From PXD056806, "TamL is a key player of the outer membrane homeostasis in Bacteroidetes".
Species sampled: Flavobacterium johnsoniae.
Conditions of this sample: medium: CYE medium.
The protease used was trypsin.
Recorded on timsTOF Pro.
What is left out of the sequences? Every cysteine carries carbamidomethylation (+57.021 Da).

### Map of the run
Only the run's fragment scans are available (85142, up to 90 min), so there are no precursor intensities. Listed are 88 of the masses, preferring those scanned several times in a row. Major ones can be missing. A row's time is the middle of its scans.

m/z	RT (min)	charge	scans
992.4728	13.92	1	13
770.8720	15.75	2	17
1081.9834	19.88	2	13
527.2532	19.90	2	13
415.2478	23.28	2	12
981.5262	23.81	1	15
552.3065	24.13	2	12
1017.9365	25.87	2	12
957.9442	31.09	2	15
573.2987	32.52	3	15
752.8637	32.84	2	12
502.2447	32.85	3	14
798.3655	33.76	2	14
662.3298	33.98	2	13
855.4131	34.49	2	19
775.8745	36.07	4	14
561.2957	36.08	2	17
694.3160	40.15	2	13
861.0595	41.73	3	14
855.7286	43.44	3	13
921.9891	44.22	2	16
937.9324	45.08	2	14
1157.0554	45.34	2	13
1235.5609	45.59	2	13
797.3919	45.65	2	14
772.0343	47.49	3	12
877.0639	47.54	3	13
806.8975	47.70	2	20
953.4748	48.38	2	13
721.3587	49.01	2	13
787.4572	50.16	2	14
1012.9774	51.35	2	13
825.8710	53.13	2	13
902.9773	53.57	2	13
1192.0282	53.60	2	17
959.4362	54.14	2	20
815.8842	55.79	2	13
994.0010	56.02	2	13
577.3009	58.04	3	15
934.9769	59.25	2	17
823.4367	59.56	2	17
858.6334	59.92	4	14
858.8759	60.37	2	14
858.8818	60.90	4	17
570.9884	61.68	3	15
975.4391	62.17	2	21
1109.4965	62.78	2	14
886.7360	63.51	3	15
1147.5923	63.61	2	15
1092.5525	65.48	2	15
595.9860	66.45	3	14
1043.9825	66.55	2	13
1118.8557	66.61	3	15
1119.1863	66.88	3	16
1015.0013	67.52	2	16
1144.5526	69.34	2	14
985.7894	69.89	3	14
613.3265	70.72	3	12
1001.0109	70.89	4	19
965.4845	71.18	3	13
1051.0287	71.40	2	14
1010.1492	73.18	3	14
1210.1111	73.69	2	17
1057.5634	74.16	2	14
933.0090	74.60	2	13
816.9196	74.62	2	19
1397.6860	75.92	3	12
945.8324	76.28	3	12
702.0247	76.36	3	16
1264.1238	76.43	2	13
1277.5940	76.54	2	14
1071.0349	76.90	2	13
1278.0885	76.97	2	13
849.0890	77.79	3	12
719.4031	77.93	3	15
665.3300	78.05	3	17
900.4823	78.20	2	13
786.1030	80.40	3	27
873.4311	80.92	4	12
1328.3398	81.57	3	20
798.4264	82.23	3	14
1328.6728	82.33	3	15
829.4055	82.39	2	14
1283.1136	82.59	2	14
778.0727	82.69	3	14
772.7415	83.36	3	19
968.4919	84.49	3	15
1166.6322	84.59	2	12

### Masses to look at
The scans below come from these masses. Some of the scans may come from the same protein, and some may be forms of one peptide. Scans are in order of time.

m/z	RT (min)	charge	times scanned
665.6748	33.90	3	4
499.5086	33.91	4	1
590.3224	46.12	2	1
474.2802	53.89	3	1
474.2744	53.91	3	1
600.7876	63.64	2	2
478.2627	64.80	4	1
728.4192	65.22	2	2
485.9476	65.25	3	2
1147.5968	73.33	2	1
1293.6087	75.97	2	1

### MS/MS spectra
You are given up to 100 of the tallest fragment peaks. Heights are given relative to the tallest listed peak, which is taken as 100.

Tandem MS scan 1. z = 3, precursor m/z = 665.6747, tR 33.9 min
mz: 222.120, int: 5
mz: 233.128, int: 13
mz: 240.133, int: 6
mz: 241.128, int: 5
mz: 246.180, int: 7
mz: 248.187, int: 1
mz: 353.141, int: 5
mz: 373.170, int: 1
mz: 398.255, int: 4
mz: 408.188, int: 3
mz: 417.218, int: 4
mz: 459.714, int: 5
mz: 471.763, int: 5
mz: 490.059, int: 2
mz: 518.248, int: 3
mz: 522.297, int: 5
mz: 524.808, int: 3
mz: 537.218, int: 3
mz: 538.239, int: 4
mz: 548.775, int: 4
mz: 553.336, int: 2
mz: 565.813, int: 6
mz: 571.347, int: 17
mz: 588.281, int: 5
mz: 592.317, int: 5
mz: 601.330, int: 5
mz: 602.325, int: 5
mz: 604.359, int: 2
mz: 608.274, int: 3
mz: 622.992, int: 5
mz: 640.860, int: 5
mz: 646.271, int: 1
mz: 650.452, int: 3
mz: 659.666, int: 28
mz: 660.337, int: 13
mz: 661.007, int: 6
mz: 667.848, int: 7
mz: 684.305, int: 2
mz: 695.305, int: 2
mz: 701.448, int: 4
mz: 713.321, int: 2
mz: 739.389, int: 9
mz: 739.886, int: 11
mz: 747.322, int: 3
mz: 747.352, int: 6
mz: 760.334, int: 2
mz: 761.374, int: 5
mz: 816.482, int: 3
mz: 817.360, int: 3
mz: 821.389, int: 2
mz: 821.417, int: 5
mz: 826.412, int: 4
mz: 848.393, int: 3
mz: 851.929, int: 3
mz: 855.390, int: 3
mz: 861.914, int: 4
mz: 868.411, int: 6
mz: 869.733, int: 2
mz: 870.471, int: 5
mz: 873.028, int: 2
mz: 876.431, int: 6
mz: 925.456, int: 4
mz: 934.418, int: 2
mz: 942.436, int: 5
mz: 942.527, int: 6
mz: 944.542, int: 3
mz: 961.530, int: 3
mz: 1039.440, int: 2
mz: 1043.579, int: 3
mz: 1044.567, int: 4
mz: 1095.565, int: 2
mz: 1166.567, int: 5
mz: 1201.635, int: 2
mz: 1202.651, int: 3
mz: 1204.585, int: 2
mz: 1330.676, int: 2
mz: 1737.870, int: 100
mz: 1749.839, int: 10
Proposed peptide: EKPYFEASTGADKPVEVK
Chance of being right: 99%
Other possibilities: n/a
Marked peaks: b2-H2O = 240.13, y2 = 246.18, y9^2 = 471.76, b9-H2O^2 = 518.25, y10^2 = 522.30, y5-H2O = 553.34, y11^2 = 565.81, y5 = 571.35, y12-H2O^2 = 592.32, y12^2 = 601.33, PYFEA internal = 608.27, precursor-H2O^3 = 659.67, PYFEAS internal = 695.31, y14^2 = 739.39, y14^2 M+1 = 739.89, b14^2 = 761.37, b7-NH3 = 848.39, b8-H2O = 934.42, y9 = 942.53, y10 = 1043.58, y12 = 1201.64, y13 = 1330.68, y16 = 1737.87, b16 = 1749.84

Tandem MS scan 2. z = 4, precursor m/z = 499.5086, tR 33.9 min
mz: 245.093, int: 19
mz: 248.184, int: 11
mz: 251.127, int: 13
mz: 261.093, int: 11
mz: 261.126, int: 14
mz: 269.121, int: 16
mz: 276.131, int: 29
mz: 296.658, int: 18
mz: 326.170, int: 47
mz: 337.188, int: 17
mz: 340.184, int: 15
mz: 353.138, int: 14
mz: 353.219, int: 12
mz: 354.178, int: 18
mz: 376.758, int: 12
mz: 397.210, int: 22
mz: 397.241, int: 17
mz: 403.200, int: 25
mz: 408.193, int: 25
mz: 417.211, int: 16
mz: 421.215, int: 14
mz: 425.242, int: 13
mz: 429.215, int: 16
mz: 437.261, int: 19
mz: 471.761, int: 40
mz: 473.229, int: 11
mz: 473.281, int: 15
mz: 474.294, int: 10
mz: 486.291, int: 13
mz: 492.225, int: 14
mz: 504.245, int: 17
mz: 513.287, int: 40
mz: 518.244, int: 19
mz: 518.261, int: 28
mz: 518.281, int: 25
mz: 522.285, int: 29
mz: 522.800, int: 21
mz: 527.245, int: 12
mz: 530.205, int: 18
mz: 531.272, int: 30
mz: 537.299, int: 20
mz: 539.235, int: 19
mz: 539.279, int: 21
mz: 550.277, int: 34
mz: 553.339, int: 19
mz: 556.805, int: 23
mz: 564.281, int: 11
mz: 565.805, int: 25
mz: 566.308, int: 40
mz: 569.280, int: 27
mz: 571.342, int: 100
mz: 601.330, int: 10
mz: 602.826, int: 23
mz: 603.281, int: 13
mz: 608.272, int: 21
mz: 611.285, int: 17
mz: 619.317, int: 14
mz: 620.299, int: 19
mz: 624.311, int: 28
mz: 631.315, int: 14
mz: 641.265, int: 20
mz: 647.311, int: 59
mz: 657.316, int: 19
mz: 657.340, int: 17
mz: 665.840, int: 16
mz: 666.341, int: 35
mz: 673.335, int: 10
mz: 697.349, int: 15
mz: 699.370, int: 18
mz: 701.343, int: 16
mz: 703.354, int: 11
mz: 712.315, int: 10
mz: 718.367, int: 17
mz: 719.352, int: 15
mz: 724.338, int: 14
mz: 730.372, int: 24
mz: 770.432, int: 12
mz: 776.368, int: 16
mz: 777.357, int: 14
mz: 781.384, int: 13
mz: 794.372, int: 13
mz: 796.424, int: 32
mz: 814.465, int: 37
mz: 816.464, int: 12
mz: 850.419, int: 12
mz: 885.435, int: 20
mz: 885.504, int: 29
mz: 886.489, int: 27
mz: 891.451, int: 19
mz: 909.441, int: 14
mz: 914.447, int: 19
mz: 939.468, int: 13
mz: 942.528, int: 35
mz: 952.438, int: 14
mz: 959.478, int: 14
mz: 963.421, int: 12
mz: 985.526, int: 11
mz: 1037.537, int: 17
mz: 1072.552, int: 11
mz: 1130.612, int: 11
Same neutral mass as scan 1, in a different charge state and at about the same time. The peaks in common include that scan's y5, y9, y9^2, y10^2, y11^2 and y12^2.
Proposed peptide: EKPYFEASTGADKPVEVK
Chance of being right: 99%
Other possibilities: n/a
Marked peaks: PVE internal = 326.17, b3-H2O = 337.19, PYF internal = 408.19, PVEV internal = 425.24, y9^2 = 471.76, y4 = 474.29, y10-H2O^2 = 513.29, b9-H2O^2 = 518.24, b4 = 518.26, y10^2 = 522.29, b9^2 = 527.25, y5-H2O = 553.34, y11-H2O^2 = 556.81, y11^2 = 565.81, y5 = 571.34, y12^2 = 601.33, PYFEA internal = 608.27, b5-H2O = 647.31, y13-NH3^2 = 657.34, y13^2 = 665.84, y14-H2O^2 = 730.37, b6-H2O = 776.37, b6-NH3 = 777.36, b6 = 794.37, y7 = 814.47, y8 = 885.50, y9 = 942.53, b8 = 952.44, y11 = 1130.61

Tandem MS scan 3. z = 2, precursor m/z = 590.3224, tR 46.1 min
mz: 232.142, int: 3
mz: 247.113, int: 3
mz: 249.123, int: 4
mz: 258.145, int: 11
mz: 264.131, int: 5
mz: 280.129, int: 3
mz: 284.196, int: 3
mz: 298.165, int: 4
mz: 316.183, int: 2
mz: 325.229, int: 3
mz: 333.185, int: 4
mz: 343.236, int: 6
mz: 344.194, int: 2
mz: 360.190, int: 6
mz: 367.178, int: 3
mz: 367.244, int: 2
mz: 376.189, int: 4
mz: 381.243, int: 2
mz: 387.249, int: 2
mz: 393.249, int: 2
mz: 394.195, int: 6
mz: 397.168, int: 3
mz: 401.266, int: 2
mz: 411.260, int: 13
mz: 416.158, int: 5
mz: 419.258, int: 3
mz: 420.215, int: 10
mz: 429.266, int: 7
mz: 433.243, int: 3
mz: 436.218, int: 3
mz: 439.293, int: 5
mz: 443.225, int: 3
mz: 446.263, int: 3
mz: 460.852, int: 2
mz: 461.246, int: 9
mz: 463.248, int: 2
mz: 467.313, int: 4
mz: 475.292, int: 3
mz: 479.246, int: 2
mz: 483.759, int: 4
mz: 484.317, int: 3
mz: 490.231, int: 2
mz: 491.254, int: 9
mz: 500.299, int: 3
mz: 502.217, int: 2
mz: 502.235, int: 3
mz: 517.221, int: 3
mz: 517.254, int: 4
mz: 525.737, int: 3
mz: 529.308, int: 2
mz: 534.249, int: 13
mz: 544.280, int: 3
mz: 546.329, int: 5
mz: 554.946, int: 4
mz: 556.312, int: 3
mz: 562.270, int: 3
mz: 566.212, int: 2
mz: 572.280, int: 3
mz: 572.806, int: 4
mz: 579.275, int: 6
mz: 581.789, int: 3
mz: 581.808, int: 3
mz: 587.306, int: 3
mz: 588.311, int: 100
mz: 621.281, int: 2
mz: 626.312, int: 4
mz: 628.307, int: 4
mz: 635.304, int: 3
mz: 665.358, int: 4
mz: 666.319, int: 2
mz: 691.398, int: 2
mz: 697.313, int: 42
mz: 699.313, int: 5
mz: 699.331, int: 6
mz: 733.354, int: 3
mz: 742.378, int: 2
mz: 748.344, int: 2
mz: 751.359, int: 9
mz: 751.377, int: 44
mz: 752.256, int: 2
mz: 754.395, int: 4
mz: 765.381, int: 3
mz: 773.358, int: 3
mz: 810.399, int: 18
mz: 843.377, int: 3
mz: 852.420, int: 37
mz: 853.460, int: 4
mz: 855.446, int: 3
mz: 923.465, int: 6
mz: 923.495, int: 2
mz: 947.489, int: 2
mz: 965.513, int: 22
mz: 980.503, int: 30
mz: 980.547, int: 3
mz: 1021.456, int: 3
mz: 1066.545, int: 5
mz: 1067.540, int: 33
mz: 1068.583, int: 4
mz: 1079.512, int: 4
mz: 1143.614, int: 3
Proposed peptide: LTLTYPASTGR
Chance of being right: 99%
Other possibilities: n/a
Marked peaks: y2 = 232.14, TLT internal = 316.18, y3 = 333.19, y7^2 = 376.19, b4-H2O = 411.26, y4 = 420.22, b4 = 429.27, TLTY internal = 479.25, y5 = 491.25, precursor-NH3^2 = 581.81, y6 = 588.31, y7-H2O = 733.35, y7 = 751.38, y8 = 852.42, y9-H2O = 947.49, y9 = 965.51, y10 = 1066.55

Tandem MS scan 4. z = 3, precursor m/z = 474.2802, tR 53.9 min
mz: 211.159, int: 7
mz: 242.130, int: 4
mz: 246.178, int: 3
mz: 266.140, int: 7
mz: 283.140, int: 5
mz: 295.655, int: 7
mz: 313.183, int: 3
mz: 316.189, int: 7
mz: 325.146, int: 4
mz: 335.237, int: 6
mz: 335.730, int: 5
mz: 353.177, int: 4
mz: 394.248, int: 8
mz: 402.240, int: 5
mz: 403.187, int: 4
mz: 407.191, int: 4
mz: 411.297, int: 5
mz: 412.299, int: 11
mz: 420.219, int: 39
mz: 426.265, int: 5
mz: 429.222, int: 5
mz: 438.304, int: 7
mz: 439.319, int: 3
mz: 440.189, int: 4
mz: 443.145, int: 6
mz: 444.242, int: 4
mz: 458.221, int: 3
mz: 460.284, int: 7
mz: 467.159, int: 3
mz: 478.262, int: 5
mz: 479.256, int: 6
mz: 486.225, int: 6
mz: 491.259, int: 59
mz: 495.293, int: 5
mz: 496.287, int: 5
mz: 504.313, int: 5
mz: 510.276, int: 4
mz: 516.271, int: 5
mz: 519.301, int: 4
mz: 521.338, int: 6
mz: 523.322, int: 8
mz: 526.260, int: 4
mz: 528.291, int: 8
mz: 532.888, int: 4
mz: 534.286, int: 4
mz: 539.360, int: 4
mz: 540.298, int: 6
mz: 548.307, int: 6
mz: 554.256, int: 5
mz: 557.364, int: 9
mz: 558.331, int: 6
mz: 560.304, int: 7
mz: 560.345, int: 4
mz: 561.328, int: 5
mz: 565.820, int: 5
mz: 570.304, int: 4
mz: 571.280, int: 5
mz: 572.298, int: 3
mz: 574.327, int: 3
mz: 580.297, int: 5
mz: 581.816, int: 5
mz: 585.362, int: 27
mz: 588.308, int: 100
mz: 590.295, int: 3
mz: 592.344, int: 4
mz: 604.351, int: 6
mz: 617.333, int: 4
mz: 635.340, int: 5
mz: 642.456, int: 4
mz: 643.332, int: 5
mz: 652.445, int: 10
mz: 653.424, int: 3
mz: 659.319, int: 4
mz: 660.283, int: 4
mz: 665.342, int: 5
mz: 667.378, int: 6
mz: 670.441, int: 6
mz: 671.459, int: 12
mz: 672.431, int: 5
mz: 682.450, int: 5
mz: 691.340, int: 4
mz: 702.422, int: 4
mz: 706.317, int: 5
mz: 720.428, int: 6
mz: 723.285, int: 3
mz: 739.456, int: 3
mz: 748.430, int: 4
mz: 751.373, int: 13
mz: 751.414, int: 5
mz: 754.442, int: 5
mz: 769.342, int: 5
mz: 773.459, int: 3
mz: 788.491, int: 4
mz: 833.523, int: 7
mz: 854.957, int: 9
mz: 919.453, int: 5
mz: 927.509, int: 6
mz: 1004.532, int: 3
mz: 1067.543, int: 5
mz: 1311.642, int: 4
Compared with scan 3, the neutral mass is about 241.19 Da heavier. Recurring here: that scan's y4, y5, y6 and y7. Moved by the same mass: scan 3's b4 to 670.44 (b6 here).
Proposed peptide: IKLTLTYPASTGR
Chance of being right: 90%
Other possibilities: n/a
Marked peaks: TLT internal = 316.19, b6^2 = 335.73, y4-NH3 = 403.19, y4 = 420.22, b4-H2O = 438.30, y5 = 491.26, y6-H2O = 570.30, y6-NH3 = 571.28, y11-NH3^2 = 581.82, y6 = 588.31, a6 = 642.46, b6-H2O = 652.45, b6-NH3 = 653.42, b6 = 670.44, y7 = 751.37, b7 = 833.52

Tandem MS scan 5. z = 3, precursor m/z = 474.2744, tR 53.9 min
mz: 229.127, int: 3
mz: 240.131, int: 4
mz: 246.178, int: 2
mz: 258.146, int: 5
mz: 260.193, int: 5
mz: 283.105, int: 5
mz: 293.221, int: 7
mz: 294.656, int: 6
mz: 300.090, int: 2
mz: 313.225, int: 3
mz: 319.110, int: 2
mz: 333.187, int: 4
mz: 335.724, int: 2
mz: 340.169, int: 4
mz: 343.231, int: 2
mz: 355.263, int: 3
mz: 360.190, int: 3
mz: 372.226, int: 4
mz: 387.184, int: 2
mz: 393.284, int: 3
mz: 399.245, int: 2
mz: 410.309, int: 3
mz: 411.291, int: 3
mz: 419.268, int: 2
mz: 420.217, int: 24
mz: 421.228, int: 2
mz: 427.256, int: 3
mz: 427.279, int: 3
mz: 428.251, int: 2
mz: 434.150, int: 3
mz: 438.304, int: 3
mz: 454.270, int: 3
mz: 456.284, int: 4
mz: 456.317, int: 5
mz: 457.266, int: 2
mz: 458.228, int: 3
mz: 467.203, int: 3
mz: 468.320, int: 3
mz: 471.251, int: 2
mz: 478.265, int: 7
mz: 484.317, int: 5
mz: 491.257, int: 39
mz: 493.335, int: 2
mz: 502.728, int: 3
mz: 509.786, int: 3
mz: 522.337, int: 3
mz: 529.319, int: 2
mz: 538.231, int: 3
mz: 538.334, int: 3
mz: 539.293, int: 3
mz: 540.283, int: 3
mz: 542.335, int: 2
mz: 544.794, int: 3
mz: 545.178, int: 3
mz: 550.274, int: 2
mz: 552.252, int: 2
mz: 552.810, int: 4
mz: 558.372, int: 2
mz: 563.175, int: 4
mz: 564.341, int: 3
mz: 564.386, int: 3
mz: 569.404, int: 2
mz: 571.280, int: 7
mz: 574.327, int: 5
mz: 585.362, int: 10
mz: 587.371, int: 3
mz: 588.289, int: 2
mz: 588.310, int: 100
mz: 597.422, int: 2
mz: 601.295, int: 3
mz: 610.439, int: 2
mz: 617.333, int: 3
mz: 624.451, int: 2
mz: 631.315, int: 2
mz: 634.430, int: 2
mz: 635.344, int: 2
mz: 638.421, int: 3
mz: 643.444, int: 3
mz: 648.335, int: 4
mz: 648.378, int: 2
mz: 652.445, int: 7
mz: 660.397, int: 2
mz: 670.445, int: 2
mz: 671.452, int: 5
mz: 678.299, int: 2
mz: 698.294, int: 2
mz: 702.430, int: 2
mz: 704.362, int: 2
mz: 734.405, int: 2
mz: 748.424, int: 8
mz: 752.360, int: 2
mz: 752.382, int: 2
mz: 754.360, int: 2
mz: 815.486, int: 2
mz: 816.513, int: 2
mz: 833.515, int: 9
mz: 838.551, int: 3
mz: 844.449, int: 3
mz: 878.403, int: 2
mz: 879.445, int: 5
The same precursor as scan 4 and at about the same time. The peaks in common include that scan's b6, b6^2, b7, y4, y5 and y6.
Proposed peptide: IKLTLTYPASTGR
Chance of being right: 99%
Other possibilities: n/a
Marked peaks: y6^2 = 294.66, y3 = 333.19, b6^2 = 335.72, KLT internal = 343.23, y4 = 420.22, b4-H2O = 438.30, b4 = 456.32, b8-NH3^2 = 457.27, y5 = 491.26, b5 = 569.40, y6-NH3 = 571.28, y6 = 588.31, b6-H2O = 652.45, b6 = 670.45, b7-H2O = 815.49, b7 = 833.52

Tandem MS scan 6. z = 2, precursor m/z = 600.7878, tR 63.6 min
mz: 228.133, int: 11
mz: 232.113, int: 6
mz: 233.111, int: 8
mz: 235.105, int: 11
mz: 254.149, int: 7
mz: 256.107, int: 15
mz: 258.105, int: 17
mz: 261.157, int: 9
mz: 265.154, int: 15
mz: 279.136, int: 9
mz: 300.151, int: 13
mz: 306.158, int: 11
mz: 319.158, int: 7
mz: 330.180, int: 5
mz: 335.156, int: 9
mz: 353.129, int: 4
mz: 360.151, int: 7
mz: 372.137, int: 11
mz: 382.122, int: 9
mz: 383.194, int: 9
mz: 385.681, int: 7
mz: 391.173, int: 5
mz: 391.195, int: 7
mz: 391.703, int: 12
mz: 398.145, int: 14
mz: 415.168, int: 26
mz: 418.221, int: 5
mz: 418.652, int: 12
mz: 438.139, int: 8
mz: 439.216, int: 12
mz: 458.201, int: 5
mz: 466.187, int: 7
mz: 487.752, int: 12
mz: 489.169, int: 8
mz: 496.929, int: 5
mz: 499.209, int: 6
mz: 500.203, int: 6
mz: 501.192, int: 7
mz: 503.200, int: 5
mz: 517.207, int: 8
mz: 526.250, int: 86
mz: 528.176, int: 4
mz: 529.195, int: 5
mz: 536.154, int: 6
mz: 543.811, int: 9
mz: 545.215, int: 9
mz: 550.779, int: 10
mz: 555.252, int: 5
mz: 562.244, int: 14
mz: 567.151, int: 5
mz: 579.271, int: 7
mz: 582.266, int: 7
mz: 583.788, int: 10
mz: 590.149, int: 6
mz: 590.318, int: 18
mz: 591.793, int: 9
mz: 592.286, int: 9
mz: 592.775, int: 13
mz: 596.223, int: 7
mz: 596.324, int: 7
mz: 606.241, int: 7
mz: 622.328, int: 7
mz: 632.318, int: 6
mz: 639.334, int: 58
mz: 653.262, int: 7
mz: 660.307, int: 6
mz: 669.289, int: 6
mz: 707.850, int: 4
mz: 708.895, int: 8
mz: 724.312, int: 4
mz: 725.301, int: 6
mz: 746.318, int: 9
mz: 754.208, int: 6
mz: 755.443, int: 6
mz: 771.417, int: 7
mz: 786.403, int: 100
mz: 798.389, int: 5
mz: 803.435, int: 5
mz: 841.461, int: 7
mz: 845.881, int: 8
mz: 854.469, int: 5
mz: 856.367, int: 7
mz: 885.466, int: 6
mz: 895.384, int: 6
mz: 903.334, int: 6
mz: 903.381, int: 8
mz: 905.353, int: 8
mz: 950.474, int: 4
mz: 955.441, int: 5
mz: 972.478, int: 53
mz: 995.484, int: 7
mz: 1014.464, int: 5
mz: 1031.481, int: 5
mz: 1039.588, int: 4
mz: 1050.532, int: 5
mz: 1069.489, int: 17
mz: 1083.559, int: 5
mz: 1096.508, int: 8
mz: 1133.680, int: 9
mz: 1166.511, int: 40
Proposed peptide: NNWFLSEYK
Chance of being right: 99%
Other possibilities: n/a
Marked peaks: b3-NH3 = 398.15, b3 = 415.17, y3 = 439.22, y4 = 526.25, b4-NH3 = 545.22, b4 = 562.24, y5 = 639.33, y6 = 786.40, y7-NH3 = 955.44, y7 = 972.48, y8-NH3 = 1069.49

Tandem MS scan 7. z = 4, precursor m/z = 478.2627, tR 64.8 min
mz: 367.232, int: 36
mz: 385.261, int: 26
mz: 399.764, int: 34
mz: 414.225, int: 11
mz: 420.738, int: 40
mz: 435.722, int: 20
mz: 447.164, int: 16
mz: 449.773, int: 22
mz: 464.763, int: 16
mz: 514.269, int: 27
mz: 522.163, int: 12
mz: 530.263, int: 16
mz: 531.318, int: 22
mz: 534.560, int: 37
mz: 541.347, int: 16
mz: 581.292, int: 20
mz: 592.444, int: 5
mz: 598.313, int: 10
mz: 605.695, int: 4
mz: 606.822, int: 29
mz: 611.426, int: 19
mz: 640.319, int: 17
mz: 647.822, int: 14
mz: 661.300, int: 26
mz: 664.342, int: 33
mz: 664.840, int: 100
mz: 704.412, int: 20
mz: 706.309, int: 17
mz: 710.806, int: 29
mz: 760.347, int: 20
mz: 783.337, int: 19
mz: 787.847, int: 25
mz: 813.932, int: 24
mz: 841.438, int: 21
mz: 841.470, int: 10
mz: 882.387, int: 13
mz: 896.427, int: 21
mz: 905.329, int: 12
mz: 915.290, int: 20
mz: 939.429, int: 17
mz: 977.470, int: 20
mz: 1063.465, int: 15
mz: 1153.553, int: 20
Proposed peptide: VIALSVDGLDSHKEWIK
Chance of being right: 90%
Other possibilities: n/a
Marked peaks: y6^2 = 420.74, y10-NH3^2 = 598.31, y10^2 = 606.82, y11^2 = 664.34, y14^2 = 813.93

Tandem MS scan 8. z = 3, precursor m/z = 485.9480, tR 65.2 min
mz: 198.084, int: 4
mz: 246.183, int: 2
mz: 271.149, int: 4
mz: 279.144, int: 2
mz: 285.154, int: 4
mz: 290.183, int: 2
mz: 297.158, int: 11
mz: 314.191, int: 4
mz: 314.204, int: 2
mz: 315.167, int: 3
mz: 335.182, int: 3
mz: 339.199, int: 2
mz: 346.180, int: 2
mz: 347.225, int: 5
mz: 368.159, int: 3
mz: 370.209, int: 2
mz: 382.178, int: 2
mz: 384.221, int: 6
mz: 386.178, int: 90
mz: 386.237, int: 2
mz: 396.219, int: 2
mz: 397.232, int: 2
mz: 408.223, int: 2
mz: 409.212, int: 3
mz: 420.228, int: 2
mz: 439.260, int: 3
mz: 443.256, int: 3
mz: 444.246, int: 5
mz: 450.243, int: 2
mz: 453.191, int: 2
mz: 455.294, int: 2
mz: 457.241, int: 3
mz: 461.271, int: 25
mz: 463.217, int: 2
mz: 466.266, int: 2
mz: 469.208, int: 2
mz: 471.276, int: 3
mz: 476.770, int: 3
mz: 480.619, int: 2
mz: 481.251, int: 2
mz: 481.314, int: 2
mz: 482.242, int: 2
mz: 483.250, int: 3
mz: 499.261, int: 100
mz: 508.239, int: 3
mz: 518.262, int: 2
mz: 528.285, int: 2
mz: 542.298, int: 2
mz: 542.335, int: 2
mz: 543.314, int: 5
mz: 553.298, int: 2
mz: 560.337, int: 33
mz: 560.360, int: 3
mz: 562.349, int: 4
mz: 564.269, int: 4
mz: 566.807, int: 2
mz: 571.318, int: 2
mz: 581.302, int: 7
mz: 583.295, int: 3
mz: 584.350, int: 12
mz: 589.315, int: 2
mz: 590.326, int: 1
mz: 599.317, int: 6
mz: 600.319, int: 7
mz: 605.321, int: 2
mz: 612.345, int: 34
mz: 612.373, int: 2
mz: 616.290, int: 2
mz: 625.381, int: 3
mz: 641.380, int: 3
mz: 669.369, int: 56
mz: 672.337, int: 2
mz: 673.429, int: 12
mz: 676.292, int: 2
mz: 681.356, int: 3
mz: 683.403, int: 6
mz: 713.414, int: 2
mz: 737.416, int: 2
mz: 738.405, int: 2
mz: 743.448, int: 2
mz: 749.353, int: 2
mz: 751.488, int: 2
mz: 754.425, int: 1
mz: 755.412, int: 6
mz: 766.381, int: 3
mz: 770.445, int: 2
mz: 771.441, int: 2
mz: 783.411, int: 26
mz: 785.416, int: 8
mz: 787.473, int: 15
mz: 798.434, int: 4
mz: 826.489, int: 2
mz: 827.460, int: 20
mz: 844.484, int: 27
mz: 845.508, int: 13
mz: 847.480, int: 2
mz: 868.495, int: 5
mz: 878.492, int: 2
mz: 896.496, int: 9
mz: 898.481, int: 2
Proposed peptide: RNDLIGNLVNTVK
Chance of being right: 99%
Other possibilities: n/a
Marked peaks: y2 = 246.18, b2 = 271.15, IGN internal = 285.15, VNT internal = 315.17, b6^2 = 335.18, y3 = 347.23, GNLV internal = 384.22, b3 = 386.18, y4-H2O = 443.26, y4-NH3 = 444.25, y4 = 461.27, b4-H2O = 481.25, b4-NH3 = 482.24, b4 = 499.26, y5-H2O = 542.34, y5-NH3 = 543.31, y5 = 560.34, y11-H2O^2 = 584.35, b5 = 612.35, b6 = 669.37, y6 = 673.43, a7 = 755.41, b7-NH3 = 766.38, y7-NH3 = 770.45, b7 = 783.41, y7 = 787.47, y8-H2O = 826.49, y8-NH3 = 827.46, y8 = 844.48, a8 = 868.50, b8-H2O = 878.49, b8 = 896.50

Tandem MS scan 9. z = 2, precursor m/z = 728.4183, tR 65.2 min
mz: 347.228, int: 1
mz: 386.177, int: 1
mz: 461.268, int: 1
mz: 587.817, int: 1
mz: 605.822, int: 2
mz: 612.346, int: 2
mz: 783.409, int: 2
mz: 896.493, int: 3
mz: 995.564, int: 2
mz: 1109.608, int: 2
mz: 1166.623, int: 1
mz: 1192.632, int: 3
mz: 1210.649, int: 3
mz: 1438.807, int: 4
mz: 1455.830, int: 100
Same neutral mass as scan 8, at another charge and at about the same time. Shared peaks include that scan's b3, b5, b7, b8, y3 and y4.
Proposed peptide: RNDLIGNLVNTVK
Chance of being right: 99%
Other possibilities: n/a
Marked peaks: y3 = 347.23, b3 = 386.18, y4 = 461.27, b11^2 = 605.82, b5 = 612.35, b7 = 783.41, b8 = 896.49, b9 = 995.56, b10 = 1109.61, b11-H2O = 1192.63, b11 = 1210.65, precursor = 1455.83

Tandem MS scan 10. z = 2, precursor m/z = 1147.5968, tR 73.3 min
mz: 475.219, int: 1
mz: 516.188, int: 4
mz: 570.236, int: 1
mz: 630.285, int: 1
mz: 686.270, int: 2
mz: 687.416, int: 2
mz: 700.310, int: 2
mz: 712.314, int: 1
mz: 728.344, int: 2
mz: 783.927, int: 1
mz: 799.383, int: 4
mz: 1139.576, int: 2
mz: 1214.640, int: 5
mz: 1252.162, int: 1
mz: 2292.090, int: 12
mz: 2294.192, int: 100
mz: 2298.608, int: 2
Proposed peptide: DGEDVVIAPAIPDSDIPAKFPK
Chance of being right: 60%
Other possibilities: n/a
Marked peaks: b5 = 516.19, y6 = 687.42, b7 = 728.34, y15^2 = 783.93, b8 = 799.38, y11 = 1214.64, precursor = 2294.19

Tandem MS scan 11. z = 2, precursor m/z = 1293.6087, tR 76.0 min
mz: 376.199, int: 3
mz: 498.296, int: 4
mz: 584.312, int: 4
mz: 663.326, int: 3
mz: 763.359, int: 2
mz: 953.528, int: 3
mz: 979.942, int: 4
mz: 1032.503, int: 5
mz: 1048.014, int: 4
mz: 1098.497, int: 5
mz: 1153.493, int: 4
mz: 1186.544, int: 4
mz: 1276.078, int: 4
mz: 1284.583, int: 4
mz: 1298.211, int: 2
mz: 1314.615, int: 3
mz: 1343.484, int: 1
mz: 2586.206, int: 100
Proposed peptide: unknown

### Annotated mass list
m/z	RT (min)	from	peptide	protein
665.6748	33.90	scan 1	EKPYFEASTGADKPVEVK	LemA protein (A0A1M6S338)
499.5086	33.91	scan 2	EKPYFEASTGADKPVEVK	LemA protein (A0A1M6S338)
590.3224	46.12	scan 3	LTLTYPASTGR	Alkyl hydroperoxide reductase subunit AhpC (Peroxiredoxin) (A0A1M5JLQ9)
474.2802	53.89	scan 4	IKLTLTYPASTGR	Alkyl hydroperoxide reductase subunit AhpC (Peroxiredoxin) (A0A1M5JLQ9)
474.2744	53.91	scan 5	IKLTLTYPASTGR	Alkyl hydroperoxide reductase subunit AhpC (Peroxiredoxin) (A0A1M5JLQ9)
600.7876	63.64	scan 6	NNWFLSEYK	LemA protein (A0A1M6S338)
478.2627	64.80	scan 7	VIALSVDGLDSHKEWIK	Alkyl hydroperoxide reductase subunit AhpC (Peroxiredoxin) (A0A1M5JLQ9)
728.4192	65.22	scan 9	RNDLIGNLVNTVK	LemA protein (A0A1M6S338)
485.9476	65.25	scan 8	RNDLIGNLVNTVK	LemA protein (A0A1M6S338)
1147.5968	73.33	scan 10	DGEDVVIAPAIPDSDIPAKFPK (uncertain)	Alkyl hydroperoxide reductase subunit AhpC (Peroxiredoxin) (A0A1M5JLQ9), if the peptide is right
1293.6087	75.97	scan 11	no label	-

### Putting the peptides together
- Scans 1, 2, 6, 8 and 9: 3 peptides of LemA protein (SAMN05444388_113102, A0A1M6S338). These scans cover residues 50-62 and 167-193 of its 194 residues.
- Scans 3, 4, 5 and 7: 3 peptides of Alkyl hydroperoxide reductase subunit AhpC (Peroxiredoxin) (SAMN05444388_102599, A0A1M5JLQ9). These scans cover residues 67-83 and 134-146 of its 212 residues. Scan 10 may belong here too.